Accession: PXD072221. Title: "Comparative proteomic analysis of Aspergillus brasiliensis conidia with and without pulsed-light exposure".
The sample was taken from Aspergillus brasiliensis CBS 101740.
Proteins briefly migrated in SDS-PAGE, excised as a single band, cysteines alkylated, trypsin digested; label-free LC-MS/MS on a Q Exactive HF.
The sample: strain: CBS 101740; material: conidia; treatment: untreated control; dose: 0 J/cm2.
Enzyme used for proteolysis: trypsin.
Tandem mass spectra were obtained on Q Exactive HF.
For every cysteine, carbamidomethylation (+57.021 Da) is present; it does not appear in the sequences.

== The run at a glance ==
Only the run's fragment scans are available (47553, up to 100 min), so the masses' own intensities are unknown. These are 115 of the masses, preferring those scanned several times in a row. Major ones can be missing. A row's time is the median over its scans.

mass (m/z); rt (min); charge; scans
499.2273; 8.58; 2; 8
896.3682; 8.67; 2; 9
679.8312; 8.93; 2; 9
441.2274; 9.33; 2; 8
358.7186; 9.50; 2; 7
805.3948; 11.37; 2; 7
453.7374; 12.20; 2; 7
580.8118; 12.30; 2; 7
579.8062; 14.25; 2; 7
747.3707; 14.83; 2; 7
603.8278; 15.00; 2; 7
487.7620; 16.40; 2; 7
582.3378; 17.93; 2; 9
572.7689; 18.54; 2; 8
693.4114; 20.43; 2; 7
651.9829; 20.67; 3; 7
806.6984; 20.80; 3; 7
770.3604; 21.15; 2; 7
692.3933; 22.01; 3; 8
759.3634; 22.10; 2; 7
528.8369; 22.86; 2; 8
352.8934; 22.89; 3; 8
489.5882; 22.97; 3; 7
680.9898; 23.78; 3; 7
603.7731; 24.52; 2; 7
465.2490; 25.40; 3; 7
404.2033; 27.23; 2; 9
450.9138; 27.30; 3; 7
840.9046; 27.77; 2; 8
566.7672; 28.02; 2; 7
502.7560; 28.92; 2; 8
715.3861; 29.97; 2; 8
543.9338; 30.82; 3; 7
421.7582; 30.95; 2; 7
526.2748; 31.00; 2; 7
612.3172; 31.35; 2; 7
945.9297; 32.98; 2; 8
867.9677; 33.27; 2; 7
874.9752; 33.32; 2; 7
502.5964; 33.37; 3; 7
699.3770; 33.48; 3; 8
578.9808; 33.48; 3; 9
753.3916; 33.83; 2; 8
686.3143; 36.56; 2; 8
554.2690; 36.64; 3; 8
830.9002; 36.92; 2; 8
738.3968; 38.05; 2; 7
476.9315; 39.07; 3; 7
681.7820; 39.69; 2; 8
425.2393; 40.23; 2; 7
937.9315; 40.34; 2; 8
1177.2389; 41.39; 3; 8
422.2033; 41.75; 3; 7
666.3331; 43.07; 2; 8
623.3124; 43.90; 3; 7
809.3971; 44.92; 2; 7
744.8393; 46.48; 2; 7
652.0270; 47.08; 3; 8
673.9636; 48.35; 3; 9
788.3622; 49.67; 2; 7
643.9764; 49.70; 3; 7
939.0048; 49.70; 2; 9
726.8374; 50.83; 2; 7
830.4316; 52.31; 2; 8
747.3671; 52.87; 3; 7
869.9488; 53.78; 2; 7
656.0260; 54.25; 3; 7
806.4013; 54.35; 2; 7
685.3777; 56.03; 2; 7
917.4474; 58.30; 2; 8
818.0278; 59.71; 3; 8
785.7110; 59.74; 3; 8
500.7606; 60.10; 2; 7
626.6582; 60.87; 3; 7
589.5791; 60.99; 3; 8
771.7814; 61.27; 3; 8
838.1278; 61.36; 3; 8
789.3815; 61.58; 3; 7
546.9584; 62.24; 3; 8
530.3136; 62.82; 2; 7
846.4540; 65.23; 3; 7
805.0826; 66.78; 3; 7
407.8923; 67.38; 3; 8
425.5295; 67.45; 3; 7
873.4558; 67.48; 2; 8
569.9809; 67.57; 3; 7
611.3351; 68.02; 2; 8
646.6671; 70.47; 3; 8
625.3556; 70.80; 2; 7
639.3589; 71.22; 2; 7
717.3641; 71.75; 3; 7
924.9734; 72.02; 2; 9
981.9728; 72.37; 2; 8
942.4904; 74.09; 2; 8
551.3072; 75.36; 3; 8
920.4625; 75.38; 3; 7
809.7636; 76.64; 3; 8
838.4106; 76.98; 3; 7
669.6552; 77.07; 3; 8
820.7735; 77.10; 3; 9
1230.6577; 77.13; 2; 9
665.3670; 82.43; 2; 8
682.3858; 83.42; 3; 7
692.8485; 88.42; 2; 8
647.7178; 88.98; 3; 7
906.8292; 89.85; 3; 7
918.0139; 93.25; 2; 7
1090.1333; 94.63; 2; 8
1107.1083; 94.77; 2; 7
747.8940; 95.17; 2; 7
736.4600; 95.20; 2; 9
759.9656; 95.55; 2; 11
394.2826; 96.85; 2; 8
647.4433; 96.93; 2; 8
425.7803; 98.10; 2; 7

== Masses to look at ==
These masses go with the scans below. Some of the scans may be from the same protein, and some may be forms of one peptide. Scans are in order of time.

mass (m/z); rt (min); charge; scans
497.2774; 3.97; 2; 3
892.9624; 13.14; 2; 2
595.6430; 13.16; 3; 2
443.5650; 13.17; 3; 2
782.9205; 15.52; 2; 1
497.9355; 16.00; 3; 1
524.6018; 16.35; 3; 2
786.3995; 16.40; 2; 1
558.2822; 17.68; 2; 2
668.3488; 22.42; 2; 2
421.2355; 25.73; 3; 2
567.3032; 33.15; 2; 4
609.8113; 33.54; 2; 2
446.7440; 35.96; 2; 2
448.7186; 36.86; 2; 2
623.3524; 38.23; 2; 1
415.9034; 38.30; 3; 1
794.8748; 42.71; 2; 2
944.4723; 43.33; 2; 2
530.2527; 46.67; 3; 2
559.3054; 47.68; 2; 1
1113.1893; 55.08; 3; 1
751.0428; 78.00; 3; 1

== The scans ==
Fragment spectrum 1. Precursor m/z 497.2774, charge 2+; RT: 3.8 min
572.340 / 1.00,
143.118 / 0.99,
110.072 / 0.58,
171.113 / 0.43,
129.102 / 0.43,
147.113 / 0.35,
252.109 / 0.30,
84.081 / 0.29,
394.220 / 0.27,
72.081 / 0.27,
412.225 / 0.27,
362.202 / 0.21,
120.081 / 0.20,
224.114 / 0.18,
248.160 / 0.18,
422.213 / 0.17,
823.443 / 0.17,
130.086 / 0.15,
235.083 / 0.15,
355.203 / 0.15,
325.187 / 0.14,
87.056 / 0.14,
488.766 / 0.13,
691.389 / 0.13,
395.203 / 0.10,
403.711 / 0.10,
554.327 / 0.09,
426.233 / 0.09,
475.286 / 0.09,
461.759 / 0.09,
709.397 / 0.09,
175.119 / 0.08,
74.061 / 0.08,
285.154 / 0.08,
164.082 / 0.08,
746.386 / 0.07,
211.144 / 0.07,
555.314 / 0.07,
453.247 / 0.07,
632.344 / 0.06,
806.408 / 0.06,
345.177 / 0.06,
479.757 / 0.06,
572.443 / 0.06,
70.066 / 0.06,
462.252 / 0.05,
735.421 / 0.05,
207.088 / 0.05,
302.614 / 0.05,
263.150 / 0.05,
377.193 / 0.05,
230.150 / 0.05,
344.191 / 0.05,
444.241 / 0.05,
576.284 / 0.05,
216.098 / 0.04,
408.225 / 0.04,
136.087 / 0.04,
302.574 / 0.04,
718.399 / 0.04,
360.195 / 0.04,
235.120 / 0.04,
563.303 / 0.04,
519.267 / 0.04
Fragment annotation:
147.113,y1 +K
248.160,y2 +T
362.202,y3 +N
475.286,y4 +L
572.340,y5 +P
709.397,y6 +H
355.203,y6^2+
823.443,y7 +N
412.225,y7^2+
461.759,y8^2+ +V
171.113,b2 +AV
285.154,b3 +N
422.213,b4 +H
519.267,b5 +P
632.344,b6 +L
746.386,b7 +N
129.102,y1-H2O
130.086,y1-NH3
230.150,y2-H2O
344.191,y3-H2O
345.177,y3-NH3
554.327,y5-H2O
555.314,y5-NH3
691.389,y6-H2O
806.408,y7-NH3
403.711,y7-NH3^2+
453.247,y8-NH3^2+
143.118,a2
394.220,a4
718.399,a7
488.766,p-NH3^2+
211.144,int PL
216.098,int NT
224.114,int NH-CO
235.120,int HP
252.109,int NH
325.187,int PLN
426.233,int PLNT
70.066,P immonium
72.081,V immonium
74.061,T immonium
84.081,K-NH3 immonium
87.056,N immonium
110.072,H immonium
Best hit: AVNHPLNTK (prob. 0.99)

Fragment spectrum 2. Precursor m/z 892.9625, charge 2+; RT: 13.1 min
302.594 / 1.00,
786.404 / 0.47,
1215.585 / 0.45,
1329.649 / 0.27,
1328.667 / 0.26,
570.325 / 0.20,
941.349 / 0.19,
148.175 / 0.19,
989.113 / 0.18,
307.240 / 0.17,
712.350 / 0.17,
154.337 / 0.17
Fragment annotation:
1215.585,y11
1328.667,y12 +I
570.325,b5
786.404,b7 +SE
Best hit: AQEKISENVPEEAKGR (prob. 0.60); else none of these (prob. 0.40)

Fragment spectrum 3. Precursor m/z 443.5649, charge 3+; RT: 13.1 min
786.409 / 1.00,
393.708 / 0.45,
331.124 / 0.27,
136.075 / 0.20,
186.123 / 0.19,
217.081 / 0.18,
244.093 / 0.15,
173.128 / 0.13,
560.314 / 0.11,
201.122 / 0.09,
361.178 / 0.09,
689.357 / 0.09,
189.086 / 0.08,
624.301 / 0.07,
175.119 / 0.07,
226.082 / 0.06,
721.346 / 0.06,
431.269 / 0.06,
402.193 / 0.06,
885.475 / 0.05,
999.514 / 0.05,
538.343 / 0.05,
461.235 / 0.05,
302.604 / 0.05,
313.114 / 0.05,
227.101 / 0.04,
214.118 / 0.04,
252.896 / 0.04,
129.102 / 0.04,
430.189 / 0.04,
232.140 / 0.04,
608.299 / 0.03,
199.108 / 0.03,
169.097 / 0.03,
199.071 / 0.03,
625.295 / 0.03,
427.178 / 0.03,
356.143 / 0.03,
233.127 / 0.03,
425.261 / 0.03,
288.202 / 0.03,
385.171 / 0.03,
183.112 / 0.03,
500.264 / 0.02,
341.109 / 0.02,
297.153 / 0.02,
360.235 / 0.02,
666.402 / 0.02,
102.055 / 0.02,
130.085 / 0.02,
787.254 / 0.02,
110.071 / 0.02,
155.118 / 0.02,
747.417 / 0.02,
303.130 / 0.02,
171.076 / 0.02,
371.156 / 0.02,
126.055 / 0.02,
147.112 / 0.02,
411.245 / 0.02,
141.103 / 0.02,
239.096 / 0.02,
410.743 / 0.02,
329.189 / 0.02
Fragment annotation:
175.119,y1 +R
232.140,y2 +G
360.235,y3 +K
431.269,y4 +A
560.314,y5 +E
689.357,y6 +E
786.409,y7 +P
393.708,y7^2+
885.475,y8 +V
999.514,y9 +N
500.264,y9^2+
608.299,y11^2+ +SE
201.122,b2 +IS
183.112,b2-H2O
427.178,b4-NH3
173.128,a2
186.123,int KG
189.086,int SE-CO
199.071,int SE-H2O
199.108,int PE-CO
214.118,int NV
217.081,int SE
226.082,int EN-H2O
227.101,int PE
244.093,int EN
313.114,int SEN-H2O
331.124,int SEN
356.143,int PEE
430.189,int SENV
102.055,E immonium
Best hit: ISENVPEEAKGR (prob. 0.99)

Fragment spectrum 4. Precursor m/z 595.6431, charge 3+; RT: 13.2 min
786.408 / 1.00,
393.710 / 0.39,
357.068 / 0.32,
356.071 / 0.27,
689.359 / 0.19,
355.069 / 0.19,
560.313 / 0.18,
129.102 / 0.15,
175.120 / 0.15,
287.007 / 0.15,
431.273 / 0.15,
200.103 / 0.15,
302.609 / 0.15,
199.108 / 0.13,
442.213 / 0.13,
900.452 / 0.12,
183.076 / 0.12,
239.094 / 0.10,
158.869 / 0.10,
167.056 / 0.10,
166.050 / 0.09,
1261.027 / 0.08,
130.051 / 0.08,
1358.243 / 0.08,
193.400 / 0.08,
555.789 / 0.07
Compared with scan 3, this peptide measures about 456.23 Da heavier. Recurring here: scan 3's y1, y4, y5 and y6.
Fragment annotation:
175.120,y1 +R
431.273,y4 +AKG
560.313,y5 +E
689.359,y6 +E
200.103,b2 +AQ
786.408,b7
393.710,b7^2+
900.452,b8 +N
555.789,y10-H2O^2+
183.076,b2-NH3
442.213,b8-NH3^2+
Best hit: AQEKISENVPEEAKGR (prob. 0.90)

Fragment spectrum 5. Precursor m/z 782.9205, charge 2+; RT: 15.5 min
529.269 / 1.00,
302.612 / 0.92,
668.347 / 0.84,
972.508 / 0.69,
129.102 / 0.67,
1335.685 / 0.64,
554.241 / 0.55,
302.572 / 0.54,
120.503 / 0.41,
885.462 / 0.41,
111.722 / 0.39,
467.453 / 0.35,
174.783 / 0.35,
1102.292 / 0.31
Fragment annotation:
529.269,y4
972.508,y8
1335.685,y11 +SYL
668.347,y11^2+
Best hit: TKSYLSEKVPQER (prob. 0.90)

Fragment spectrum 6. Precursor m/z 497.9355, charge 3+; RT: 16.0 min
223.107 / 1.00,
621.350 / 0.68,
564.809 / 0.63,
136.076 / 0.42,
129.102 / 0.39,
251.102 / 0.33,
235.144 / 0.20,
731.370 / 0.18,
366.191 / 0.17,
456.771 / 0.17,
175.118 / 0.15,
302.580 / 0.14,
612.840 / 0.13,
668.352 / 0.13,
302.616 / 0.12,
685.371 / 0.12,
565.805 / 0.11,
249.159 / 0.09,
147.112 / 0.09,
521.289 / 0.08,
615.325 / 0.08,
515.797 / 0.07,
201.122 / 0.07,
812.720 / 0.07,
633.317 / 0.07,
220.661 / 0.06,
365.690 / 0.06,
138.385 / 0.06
Fragment annotation:
175.118,y1 +R
685.371,y5
456.771,y7^2+ +KV
521.289,y8^2+ +E
564.809,y9^2+ +S
621.350,y10^2+ +L
251.102,b2 +SY
668.352,y5-NH3
612.840,y10-NH3^2+
223.107,a2
201.122,int LS
136.076,Y immonium
Best hit: SYLSEKVPQERR (prob. 0.99)

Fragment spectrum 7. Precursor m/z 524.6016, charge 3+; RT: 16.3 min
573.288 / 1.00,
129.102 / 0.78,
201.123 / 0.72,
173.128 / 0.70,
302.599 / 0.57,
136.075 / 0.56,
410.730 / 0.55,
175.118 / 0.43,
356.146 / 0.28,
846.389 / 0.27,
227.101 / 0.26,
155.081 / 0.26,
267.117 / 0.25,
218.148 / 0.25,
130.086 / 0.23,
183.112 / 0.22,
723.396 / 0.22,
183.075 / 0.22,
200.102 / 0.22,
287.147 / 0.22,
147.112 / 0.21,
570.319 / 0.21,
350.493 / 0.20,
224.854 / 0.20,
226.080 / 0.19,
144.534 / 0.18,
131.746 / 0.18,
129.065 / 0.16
Fragment annotation:
147.112,y1 +K
218.148,y2 +A
573.288,y5 +PEE
287.147,y5^2+
200.102,b2 +AQ
570.319,b5 +EKI
129.102,y1-H2O
130.086,y1-NH3
201.123,y2-NH3
183.075,b2-NH3
356.146,int PEE
Best hit: AQEKISENVPEEAK (prob. 0.90)

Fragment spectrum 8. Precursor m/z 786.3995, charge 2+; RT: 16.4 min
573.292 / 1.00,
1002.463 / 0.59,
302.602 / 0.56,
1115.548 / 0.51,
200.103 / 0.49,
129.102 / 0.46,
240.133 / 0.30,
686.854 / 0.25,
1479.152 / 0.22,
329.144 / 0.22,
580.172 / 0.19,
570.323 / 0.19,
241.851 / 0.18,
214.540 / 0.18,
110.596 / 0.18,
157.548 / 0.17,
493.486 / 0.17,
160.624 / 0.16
The same neutral mass as scan 7, in a different charge state and at about the same time. The peaks in common include that scan's b2, b5 and y5.
Fragment annotation:
573.292,y5
1002.463,y9
1115.548,y10 +I
686.854,y12^2+ +EK
200.103,b2 +AQ
329.144,b3 +E
570.323,b5 +KI
129.102,y1-H2O
Best hit: AQEKISENVPEEAK (prob. 0.90)

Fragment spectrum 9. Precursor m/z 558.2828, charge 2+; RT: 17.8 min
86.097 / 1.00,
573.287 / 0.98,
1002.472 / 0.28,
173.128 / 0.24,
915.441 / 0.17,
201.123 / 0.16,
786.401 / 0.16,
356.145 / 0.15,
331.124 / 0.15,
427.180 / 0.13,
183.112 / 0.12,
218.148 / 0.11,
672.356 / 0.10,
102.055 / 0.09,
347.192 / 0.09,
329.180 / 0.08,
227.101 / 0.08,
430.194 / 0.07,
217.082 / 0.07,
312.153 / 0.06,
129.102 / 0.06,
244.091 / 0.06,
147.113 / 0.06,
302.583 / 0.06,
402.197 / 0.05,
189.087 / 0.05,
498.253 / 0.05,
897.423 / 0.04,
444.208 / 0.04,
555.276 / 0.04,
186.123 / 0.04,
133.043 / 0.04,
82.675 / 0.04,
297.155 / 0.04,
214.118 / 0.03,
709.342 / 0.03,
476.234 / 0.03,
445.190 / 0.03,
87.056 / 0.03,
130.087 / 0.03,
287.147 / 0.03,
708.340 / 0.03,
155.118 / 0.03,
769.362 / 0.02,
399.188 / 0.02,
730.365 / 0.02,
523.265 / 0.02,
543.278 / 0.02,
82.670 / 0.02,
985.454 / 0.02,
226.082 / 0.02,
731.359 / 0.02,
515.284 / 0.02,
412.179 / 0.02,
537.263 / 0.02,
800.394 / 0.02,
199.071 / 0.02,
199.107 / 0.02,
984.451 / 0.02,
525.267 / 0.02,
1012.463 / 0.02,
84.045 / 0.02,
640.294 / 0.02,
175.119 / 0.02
Relative to scan 3, this peptide measures about 213.12 Da lighter. Shared peaks include scan 3's b2. Shifted by that mass: that scan's y3 to 147.113 (y1 here), y4 to 218.148 (y2 here), y5 to 347.192 (y3 here), y6 to 476.234 (y4 here), y7 to 573.287 (y5 here).
Fragment annotation:
147.113,y1 +K
218.148,y2 +A
347.192,y3 +E
476.234,y4 +E
573.287,y5 +P
287.147,y5^2+
672.356,y6 +V
786.401,y7 +N
915.441,y8 +E
1002.472,y9 +S
201.123,b2 +IS
444.208,b4 +EN
543.278,b5 +V
129.102,y1-H2O
130.087,y1-NH3
329.180,y3-H2O
555.276,y5-H2O
897.423,y8-H2O
985.454,y9-NH3
183.112,b2-H2O
312.153,b3-H2O
427.180,b4-NH3
525.267,b5-H2O
173.128,a2
515.284,a5
186.123,int NV-CO
189.087,int SE-CO
199.071,int SE-H2O
199.107,int PE-CO
214.118,int NV
217.082,int SE
226.082,int EN-H2O
227.101,int PE
244.091,int EN
331.124,int SEN
356.145,int PEE
430.194,int SENV
84.045,E-H2O immonium
86.097,L/I immonium
87.056,N immonium
102.055,E immonium
Best hit: ISENVPEEAK (prob. 0.99)

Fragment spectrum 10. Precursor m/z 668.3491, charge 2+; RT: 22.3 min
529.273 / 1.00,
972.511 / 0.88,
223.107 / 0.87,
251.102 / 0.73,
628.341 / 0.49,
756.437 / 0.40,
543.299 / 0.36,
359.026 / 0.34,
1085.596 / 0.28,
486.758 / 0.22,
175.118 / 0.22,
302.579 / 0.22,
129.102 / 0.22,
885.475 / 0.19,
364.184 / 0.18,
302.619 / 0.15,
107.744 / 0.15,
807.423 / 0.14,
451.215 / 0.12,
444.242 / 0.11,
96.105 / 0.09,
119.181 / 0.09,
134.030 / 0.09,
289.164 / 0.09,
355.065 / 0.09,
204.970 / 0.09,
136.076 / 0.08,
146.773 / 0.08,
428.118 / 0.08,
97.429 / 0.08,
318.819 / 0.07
Compared with scan 6, this peptide measures about 156.10 Da lighter. Shared peaks include that scan's b2 and y1. Shifted by that mass, divided by the ion's charge: that scan's y5 to 529.273 (y4 here), y9^2+ to 486.758 (y8^2+ here), y10^2+ to 543.299 (y9^2+ here).
Fragment annotation:
175.118,y1 +R
529.273,y4 +PQE
628.341,y5 +V
756.437,y6 +K
885.475,y7 +E
972.511,y8 +S
486.758,y8^2+
1085.596,y9 +L
543.299,y9^2+
251.102,b2 +SY
364.184,b3 +L
451.215,b4 +S
807.423,b7 +EKV
223.107,a2
444.242,int SEKV
136.076,Y immonium
Best hit: SYLSEKVPQER (prob. 0.99)

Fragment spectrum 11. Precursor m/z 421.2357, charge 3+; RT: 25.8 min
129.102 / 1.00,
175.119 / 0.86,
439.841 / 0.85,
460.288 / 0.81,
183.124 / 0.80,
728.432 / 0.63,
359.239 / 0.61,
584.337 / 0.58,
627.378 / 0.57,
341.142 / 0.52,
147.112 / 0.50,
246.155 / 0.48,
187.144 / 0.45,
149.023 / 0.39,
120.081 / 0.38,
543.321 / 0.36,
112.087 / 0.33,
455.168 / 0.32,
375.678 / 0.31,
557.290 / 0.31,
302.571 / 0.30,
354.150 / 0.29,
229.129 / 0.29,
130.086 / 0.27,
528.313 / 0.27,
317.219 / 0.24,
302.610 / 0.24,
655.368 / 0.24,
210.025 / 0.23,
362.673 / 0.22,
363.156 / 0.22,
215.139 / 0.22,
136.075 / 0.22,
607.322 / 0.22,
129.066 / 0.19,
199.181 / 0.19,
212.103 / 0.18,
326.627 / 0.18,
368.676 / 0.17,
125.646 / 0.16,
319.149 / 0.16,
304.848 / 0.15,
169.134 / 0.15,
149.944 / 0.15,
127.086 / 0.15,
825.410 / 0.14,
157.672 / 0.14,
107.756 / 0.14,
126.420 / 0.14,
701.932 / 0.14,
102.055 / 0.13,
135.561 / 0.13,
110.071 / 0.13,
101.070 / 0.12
Fragment annotation:
175.119,y1 +R
246.155,y2 +A
359.239,y3 +L
460.288,y4 +T
607.322,y5 +M[+15.9949]
584.337,b5
229.129,y2-NH3
543.321,y5-CH4SO
169.134,b3-H2O^2+
112.087,R-NH3 immonium
Best hit: KLLNDAM[+15.9949]TLAR (prob. 0.99)

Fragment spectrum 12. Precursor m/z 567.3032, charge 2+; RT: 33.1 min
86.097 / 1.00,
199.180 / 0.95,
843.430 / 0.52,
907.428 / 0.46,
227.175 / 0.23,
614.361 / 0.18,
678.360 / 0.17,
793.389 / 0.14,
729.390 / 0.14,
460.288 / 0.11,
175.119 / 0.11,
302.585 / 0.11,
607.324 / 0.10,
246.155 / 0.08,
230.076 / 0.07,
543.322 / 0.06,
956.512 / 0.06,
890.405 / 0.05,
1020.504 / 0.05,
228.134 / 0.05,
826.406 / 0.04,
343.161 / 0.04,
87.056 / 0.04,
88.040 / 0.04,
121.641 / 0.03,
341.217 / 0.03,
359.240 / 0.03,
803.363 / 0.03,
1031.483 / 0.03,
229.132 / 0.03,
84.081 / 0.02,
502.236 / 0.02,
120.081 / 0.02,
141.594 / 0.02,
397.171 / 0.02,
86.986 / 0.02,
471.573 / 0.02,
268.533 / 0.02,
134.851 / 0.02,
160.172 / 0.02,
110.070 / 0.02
Against scan 11, the neutral mass is about 128.09 Da lighter. The peaks in common include scan 11's y1, y2, y3, y4 and y5.
Fragment annotation:
175.119,y1 +R
246.155,y2 +A
359.240,y3 +L
460.288,y4 +T
607.324,y5 +M[+15.9949]
678.360,y6 +A
793.389,y7 +D
907.428,y8 +N
1020.504,y9 +L
227.175,b2 +LL
341.217,b3 +N
229.132,y2-NH3
543.322,y5-CH4SO
614.361,y6-CH4SO
729.390,y7-CH4SO
843.430,y8-CH4SO
890.405,y8-NH3
956.512,y9-CH4SO
199.180,a2
228.134,int LN
230.076,int ND
343.161,int LND
86.097,L/I immonium
87.056,N immonium
88.040,D immonium
Best hit: LLNDAM[+15.9949]TLAR (prob. 0.99)

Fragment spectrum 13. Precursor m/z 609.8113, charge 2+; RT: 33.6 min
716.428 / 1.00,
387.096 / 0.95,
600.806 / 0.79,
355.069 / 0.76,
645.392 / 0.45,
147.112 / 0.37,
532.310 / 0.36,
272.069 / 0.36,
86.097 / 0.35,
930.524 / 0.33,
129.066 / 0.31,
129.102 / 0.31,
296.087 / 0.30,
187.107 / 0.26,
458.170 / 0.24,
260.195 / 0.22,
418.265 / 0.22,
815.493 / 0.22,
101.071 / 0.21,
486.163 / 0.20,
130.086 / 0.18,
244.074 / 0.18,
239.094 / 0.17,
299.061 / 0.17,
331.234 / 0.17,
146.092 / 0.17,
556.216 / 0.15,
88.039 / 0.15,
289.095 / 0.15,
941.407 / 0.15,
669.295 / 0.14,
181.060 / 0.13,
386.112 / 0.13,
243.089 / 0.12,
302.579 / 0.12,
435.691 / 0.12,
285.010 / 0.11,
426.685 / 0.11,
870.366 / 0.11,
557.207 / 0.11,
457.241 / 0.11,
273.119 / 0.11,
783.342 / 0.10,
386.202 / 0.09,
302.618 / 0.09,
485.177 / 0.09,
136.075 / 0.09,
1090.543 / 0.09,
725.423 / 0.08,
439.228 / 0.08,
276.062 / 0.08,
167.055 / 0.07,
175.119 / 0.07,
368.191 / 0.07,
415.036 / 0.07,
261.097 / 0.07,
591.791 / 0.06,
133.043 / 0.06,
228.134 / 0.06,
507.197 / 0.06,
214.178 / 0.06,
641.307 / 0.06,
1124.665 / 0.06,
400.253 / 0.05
Fragment annotation:
147.112,y1 +K
260.195,y2 +L
331.234,y3 +A
418.265,y4 +S
532.310,y5 +N
645.392,y6 +L
716.428,y7 +A
815.493,y8 +V
930.524,y9 +D
289.095,b2 +QC
129.102,y1-H2O
130.086,y1-NH3
400.253,y4-H2O
272.069,b2-NH3
386.112,b3-H2O
387.096,b3-NH3
485.177,b4-H2O
486.163,b4-NH3
556.216,b5-H2O
669.295,b6-H2O
783.342,b7-H2O
941.407,b9-H2O
101.071,a1
600.806,p-H2O^2+
228.134,int LN
273.119,int NSA
276.062,int CD
386.202,int ALNS
86.097,L/I immonium
88.039,D immonium
133.043,C(cam) immonium
Best hit: QCDVALNSALK (prob. 0.99)

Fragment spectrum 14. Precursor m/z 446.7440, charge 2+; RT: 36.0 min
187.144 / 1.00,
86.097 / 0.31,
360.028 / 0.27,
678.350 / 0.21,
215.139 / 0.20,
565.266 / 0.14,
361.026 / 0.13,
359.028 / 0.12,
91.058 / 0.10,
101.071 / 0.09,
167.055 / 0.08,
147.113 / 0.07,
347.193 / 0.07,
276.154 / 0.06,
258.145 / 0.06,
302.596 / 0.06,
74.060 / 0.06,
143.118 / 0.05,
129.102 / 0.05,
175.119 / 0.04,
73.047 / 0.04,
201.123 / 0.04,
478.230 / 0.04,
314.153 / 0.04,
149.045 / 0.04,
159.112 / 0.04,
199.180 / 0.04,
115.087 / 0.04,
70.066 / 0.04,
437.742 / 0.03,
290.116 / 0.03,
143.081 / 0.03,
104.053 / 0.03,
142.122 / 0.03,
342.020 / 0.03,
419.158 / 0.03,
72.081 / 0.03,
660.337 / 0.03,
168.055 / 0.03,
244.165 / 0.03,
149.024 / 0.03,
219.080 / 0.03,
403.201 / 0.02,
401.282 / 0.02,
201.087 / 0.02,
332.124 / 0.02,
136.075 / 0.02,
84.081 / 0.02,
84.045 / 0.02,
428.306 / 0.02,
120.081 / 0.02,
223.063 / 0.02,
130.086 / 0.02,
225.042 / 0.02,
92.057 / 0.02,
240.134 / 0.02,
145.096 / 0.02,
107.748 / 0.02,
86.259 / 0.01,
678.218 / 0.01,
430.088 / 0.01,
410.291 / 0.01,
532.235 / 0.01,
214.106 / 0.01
Fragment annotation:
147.113,y1 +K
276.154,y2 +E
347.193,y3 +A
478.230,y4 +M
565.266,y5 +S
678.350,y6 +L
215.139,b2 +TL
129.102,y1-H2O
130.086,y1-NH3
258.145,y2-H2O
660.337,y6-H2O
74.060,a1
187.144,a2
437.742,p-H2O^2+
201.087,int AE
201.123,int LS
219.080,int SM
290.116,int SMA
332.124,int MAE
403.201,int LSMA
419.158,int SMAE
84.045,E-H2O immonium
84.081,K-NH3 immonium
86.097,L/I immonium
104.053,M immonium
Best hit: TLLSMAEK (prob. 0.99)

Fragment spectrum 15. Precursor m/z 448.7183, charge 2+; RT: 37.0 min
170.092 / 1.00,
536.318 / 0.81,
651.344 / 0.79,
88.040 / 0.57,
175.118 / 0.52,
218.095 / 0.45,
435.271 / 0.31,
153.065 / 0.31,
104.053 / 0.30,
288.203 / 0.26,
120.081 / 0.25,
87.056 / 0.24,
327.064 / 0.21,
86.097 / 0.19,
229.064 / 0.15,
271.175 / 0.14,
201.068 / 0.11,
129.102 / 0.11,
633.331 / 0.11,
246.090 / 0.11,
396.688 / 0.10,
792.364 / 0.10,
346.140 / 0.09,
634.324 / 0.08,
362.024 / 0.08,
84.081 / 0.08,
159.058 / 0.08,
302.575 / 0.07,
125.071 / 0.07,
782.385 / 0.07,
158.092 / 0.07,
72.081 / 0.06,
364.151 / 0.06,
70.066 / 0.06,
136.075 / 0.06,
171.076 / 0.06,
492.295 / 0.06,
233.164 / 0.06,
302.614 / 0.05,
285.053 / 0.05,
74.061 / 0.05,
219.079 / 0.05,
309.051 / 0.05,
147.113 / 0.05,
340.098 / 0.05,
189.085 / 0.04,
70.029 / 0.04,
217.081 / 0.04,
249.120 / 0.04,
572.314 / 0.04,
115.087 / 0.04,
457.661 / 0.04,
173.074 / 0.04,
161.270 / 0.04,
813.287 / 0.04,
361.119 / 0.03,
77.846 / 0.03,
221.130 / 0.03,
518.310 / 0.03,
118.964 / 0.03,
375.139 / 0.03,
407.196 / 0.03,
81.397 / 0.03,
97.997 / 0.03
Fragment annotation:
175.118,y1 +R
288.203,y2 +I
435.271,y3 +F
536.318,y4 +T
651.344,y5 +D
782.385,y6 +M
246.090,b2 +NM
361.119,b3 +D
158.092,y1-NH3
271.175,y2-NH3
518.310,y4-H2O
633.331,y5-H2O
634.324,y5-NH3
229.064,b2-NH3
87.056,a1
218.095,a2
189.085,int DT-CO
217.081,int DT
346.140,int DTF-H2O
364.151,int DTF
74.061,T immonium
86.097,L/I immonium
88.040,D immonium
104.053,M immonium
120.081,F immonium
Best hit: NMDTFIR (prob. 0.99)

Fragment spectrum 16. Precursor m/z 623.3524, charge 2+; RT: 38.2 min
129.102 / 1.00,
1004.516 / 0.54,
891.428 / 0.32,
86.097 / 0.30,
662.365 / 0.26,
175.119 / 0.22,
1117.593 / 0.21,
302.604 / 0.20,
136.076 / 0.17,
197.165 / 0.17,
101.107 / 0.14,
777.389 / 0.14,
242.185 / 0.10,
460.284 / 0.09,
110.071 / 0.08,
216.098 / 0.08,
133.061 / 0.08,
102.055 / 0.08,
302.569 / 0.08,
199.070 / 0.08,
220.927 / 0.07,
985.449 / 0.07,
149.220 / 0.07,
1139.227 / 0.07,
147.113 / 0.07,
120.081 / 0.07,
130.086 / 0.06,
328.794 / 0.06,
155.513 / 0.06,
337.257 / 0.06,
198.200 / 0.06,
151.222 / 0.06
Fragment annotation:
175.119,y1 +R
460.284,y4 +TLA
662.365,y6 +AM
777.389,y7 +D
891.428,y8 +N
1004.516,y9 +L
1117.593,y10 +L
242.185,b2 +KL
337.257,b3-H2O
101.107,a1
86.097,L/I immonium
Best hit: KLLNDAMTLAR (prob. 0.99)

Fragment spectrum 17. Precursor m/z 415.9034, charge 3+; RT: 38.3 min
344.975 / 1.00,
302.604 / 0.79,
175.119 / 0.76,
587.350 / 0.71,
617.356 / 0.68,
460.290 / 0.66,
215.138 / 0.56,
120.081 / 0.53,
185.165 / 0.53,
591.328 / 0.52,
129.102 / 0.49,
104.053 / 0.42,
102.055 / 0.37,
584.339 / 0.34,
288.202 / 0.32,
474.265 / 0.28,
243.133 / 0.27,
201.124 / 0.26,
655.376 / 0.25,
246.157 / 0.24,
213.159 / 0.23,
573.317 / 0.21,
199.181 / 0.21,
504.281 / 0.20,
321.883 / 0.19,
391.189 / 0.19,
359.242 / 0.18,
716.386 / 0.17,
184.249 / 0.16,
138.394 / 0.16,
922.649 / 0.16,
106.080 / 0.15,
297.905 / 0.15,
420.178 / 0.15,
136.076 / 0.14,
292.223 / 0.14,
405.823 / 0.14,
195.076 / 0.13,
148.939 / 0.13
Against scan 11, the neutral mass is about 16.00 Da lighter. Recurring here: that scan's b5, y1, y2, y3 and y4. Shifted by that mass: scan 11's y5 to 591.328.
Fragment annotation:
175.119,y1 +R
246.157,y2 +A
359.242,y3 +L
460.290,y4 +T
591.328,y5 +M
584.339,b5
655.376,b6 +A
573.317,y5-H2O
104.053,M immonium
Best hit: KLLNDAMTLAR (prob. 0.99)

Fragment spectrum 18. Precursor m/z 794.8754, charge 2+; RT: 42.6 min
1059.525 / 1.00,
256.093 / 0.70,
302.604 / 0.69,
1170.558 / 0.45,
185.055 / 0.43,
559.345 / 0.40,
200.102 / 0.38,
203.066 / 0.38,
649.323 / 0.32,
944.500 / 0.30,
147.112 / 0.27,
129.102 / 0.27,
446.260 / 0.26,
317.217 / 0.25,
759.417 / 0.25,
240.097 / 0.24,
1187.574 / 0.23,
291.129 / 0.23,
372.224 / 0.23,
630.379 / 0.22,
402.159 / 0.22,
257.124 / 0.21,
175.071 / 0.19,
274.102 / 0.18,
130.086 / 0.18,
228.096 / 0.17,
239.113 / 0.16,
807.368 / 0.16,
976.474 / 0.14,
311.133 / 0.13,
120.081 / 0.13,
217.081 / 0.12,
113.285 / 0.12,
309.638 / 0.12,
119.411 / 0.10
Fragment annotation:
147.112,y1 +K
317.217,y3 +GL
446.260,y4 +E
559.345,y5 +L
630.379,y6 +A
759.417,y7 +E
944.500,y9 +GQ
1059.525,y10 +D
1187.574,y11 +Q
203.066,b2 +DS
274.102,b3 +A
402.159,b4 +Q
129.102,y1-H2O
130.086,y1-NH3
1170.558,y11-NH3
649.323,y12-H2O^2+
185.055,b2-H2O
256.093,b3-H2O
175.071,a2
200.102,int AQ
257.124,int QQ
Best hit: DSAQQDGQEALEGLK (prob. 0.99)

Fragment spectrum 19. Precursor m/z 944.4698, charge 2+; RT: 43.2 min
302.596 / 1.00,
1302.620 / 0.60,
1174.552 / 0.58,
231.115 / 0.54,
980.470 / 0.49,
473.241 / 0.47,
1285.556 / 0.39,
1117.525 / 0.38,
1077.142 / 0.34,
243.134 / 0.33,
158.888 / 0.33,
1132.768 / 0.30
Fragment annotation:
980.470,y8
1117.525,y9 +H
1174.552,y10 +G
1302.620,y11 +Q
231.115,b2 +MV
473.241,b4 +IE
243.134,int IE
Best hit: MVIEIQGHSDYQQAIR (prob. 0.90)

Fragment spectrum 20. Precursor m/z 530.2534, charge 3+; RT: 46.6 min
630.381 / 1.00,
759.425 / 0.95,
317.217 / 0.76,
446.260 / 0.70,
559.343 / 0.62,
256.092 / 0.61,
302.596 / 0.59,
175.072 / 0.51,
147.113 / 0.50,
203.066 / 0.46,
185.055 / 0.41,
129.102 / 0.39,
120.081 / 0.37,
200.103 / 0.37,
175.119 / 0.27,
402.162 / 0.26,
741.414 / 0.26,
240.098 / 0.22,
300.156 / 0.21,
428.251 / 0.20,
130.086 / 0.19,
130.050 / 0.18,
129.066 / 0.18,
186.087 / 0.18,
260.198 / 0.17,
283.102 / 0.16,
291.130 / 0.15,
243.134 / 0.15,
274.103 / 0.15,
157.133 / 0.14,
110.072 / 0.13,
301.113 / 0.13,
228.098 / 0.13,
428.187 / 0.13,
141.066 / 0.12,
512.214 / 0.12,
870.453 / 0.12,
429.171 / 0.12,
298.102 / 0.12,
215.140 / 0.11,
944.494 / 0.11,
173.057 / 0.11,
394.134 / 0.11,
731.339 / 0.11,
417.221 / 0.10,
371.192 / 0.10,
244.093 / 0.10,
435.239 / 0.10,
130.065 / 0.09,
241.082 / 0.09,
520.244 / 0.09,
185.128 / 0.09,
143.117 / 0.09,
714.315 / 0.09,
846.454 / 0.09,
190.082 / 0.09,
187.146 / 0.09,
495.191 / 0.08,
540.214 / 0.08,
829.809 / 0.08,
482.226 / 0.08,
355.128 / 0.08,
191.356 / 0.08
Same neutral mass as scan 18, in a different charge state, but 4 min later. The peaks in common include scan 18's b4, y1, y3, y4, y5, y6, y7 and y9.
Fragment annotation:
147.113,y1 +K
260.198,y2 +L
317.217,y3 +G
446.260,y4 +E
559.343,y5 +L
630.381,y6 +A
759.425,y7 +E
944.494,y9 +GQ
203.066,b2 +DS
274.103,b3 +A
402.162,b4 +Q
129.102,y1-H2O
130.086,y1-NH3
428.251,y4-H2O
741.414,y7-H2O
870.453,y8-NH3
435.239,y8-H2O^2+
185.055,b2-H2O
256.092,b3-H2O
512.214,b5-H2O
175.072,a2
157.133,int AL-CO
173.057,int DG
185.128,int AL
186.087,int GQ
200.103,int AQ
215.140,int LE-CO
243.134,int LE
244.093,int QD
300.156,int LEG
301.113,int QDG
371.192,int ALEG
429.171,int QQDG
Best hit: DSAQQDGQEALEGLK (prob. 0.99)

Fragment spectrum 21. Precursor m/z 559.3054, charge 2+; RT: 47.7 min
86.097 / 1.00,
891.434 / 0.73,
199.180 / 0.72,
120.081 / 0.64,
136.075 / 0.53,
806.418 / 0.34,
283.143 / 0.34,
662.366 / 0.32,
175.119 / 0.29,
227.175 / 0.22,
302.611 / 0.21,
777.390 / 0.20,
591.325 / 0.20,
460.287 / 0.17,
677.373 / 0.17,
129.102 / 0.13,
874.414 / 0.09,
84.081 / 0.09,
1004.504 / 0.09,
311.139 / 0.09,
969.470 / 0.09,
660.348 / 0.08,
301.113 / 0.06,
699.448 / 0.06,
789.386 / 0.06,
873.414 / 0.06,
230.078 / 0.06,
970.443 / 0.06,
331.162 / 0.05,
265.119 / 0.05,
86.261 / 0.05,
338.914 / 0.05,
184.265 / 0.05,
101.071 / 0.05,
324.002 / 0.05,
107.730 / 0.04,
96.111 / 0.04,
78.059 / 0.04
Compared with scan 12, the neutral mass is about 16.00 Da lighter. Shared peaks include that scan's b2, y1 and y4. Shifted by that mass: that scan's y5 to 591.325, y6 to 662.366, y7 to 777.390, y8 to 891.434, y9 to 1004.504.
Fragment annotation:
175.119,y1 +R
460.287,y4 +TLA
591.325,y5 +M
662.366,y6 +A
777.390,y7 +D
891.434,y8 +N
1004.504,y9 +L
227.175,b2 +LL
873.414,y8-H2O
874.414,y8-NH3
199.180,a2
230.078,int ND
301.113,int NDA
86.097,L/I immonium
Best hit: LLNDAMTLAR (prob. 0.99)

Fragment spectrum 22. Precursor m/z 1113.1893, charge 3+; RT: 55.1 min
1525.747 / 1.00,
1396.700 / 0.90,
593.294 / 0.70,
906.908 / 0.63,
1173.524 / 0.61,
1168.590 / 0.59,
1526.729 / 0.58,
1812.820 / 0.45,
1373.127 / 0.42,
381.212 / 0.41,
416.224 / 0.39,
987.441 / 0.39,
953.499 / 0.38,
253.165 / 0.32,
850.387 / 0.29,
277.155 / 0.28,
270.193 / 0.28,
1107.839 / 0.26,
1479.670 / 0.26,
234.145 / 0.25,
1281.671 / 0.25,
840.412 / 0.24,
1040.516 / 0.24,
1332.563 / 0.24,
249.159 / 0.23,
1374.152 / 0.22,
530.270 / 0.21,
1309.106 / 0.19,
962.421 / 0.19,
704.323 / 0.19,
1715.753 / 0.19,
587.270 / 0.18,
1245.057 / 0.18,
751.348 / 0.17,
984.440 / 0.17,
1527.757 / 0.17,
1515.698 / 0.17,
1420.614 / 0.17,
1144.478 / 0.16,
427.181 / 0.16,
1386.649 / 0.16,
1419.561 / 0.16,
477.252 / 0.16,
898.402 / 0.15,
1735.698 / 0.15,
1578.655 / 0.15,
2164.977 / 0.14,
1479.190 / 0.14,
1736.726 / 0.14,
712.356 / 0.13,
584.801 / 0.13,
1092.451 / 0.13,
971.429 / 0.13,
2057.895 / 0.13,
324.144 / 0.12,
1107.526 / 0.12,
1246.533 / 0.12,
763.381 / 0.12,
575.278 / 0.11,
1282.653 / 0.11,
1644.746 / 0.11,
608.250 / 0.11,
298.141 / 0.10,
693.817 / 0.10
Fragment annotation:
234.145,y2 +SK
381.212,y3 +F
593.294,y5 +PD
850.387,y7 +EQ
987.441,y8 +H
1173.524,y9 +W
587.270,y9^2+
1386.649,y11 +NV
693.817,y11^2+
1515.698,y12 +E
1644.746,y13 +E
1715.753,y14 +A
1812.820,y15 +P
906.908,y15^2+
971.429,y16^2+ +E
270.193,b2 +LR
712.356,b6
840.412,b7 +Q
953.499,b8 +L
477.252,b8^2+
1168.590,b10 +SQ
584.801,b10^2+
1281.671,b11 +I
1396.700,b12 +D
1525.747,b13 +E
763.381,b13^2+
1309.106,b22^2+
1373.127,b23^2+ +Q
1479.190,b25^2+ +PD
575.278,y5-H2O
704.323,y6-NH3
898.402,y15-NH3^2+
962.421,y16-H2O^2+
253.165,b2-NH3
1107.526,p-NH3^3+
298.141,int EPA
324.144,int WH
427.181,int EPAE
Best hit: LRPSEEQLSQIDEPAEENVWHEQPDFSK (prob. 0.99)

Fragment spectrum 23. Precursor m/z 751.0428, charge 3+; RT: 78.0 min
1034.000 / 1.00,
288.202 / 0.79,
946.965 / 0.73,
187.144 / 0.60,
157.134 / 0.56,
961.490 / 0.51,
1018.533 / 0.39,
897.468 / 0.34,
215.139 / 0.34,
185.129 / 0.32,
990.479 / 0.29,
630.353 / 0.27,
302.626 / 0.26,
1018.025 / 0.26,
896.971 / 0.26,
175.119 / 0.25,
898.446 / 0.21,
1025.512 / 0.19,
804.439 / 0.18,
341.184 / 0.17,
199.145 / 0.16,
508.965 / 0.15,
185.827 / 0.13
Fragment annotation:
175.119,y1 +R
288.202,y2 +L
630.353,y5 +VQD
898.446,y16^2+
946.965,y17^2+ +P
990.479,y18^2+ +S
1034.000,y19^2+ +S
185.129,b2 +AL
341.184,b4-H2O
157.134,a2
187.144,int TL-CO
215.139,int TL
Best hit: ALSSPSQELSAEGQTLVQDLR with a sodium ion in place of a proton (+21.982 Da); the site is not settled (prob. 0.40); else none of these (prob. 0.60)

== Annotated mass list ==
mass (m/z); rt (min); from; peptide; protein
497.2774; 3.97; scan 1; AVNHPLNTK; Uncharacterized protein (A0A1L9USW0)
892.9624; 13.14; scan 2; AQEKISENVPEEAKGR (uncertain); Uncharacterized protein (A0A1L9USW0), if the peptide is right
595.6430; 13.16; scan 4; AQEKISENVPEEAKGR; Uncharacterized protein (A0A1L9USW0)
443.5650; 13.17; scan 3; ISENVPEEAKGR; Uncharacterized protein (A0A1L9USW0)
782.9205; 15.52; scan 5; TKSYLSEKVPQER; Uncharacterized protein (A0A1L9USW0)
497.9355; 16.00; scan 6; SYLSEKVPQERR; Uncharacterized protein (A0A1L9USW0)
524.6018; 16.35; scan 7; AQEKISENVPEEAK; Uncharacterized protein (A0A1L9USW0)
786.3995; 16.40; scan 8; AQEKISENVPEEAK; Uncharacterized protein (A0A1L9USW0)
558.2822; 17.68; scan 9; ISENVPEEAK; Uncharacterized protein (A0A1L9USW0)
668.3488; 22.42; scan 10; SYLSEKVPQER; Uncharacterized protein (A0A1L9USW0)
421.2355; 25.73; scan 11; KLLNDAM[+15.9949]TLAR; Uncharacterized protein (A0A1L9USW0)
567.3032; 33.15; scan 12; LLNDAM[+15.9949]TLAR; Uncharacterized protein (A0A1L9USW0)
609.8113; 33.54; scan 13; QCDVALNSALK; Uncharacterized protein (A0A1L9USW0)
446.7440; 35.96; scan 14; TLLSMAEK; Uncharacterized protein (A0A1L9USW0)
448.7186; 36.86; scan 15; NMDTFIR; Uncharacterized protein (A0A1L9USW0)
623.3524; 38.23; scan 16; KLLNDAMTLAR; Uncharacterized protein (A0A1L9USW0)
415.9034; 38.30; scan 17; KLLNDAMTLAR; Uncharacterized protein (A0A1L9USW0)
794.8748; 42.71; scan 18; DSAQQDGQEALEGLK; Uncharacterized protein (A0A1L9USW0)
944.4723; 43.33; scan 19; MVIEIQGHSDYQQAIR; Uncharacterized protein (A0A1L9USW0)
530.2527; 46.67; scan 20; DSAQQDGQEALEGLK; Uncharacterized protein (A0A1L9USW0)
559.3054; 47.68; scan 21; LLNDAMTLAR; Uncharacterized protein (A0A1L9USW0)
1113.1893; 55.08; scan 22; LRPSEEQLSQIDEPAEENVWHEQPDFSK; Uncharacterized protein (A0A1L9USW0)
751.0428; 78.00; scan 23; ALSSPSQELSAEGQTLVQDLR + a sodium ion in place of a proton (+21.982 Da) (site open) (only a guess); Uncharacterized protein (A0A1L9USW0), if the peptide is right

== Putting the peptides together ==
- Scans 1, 3, 4, 5, 6, 7, 8, 9, 10, 11, 12, 13, 14, 15, 16, 17, 18, 19, 20, 21 and 22: 16 peptides of Uncharacterized protein (ASPBRDRAFT_119451, A0A1L9USW0). These scans cover residues 5-13, 42-52, 119-133, 147-157, 171-198, 250-265, 273-286, 296-319 and 390-396 of its 909 residues. Scans 2 and 23 may belong here too.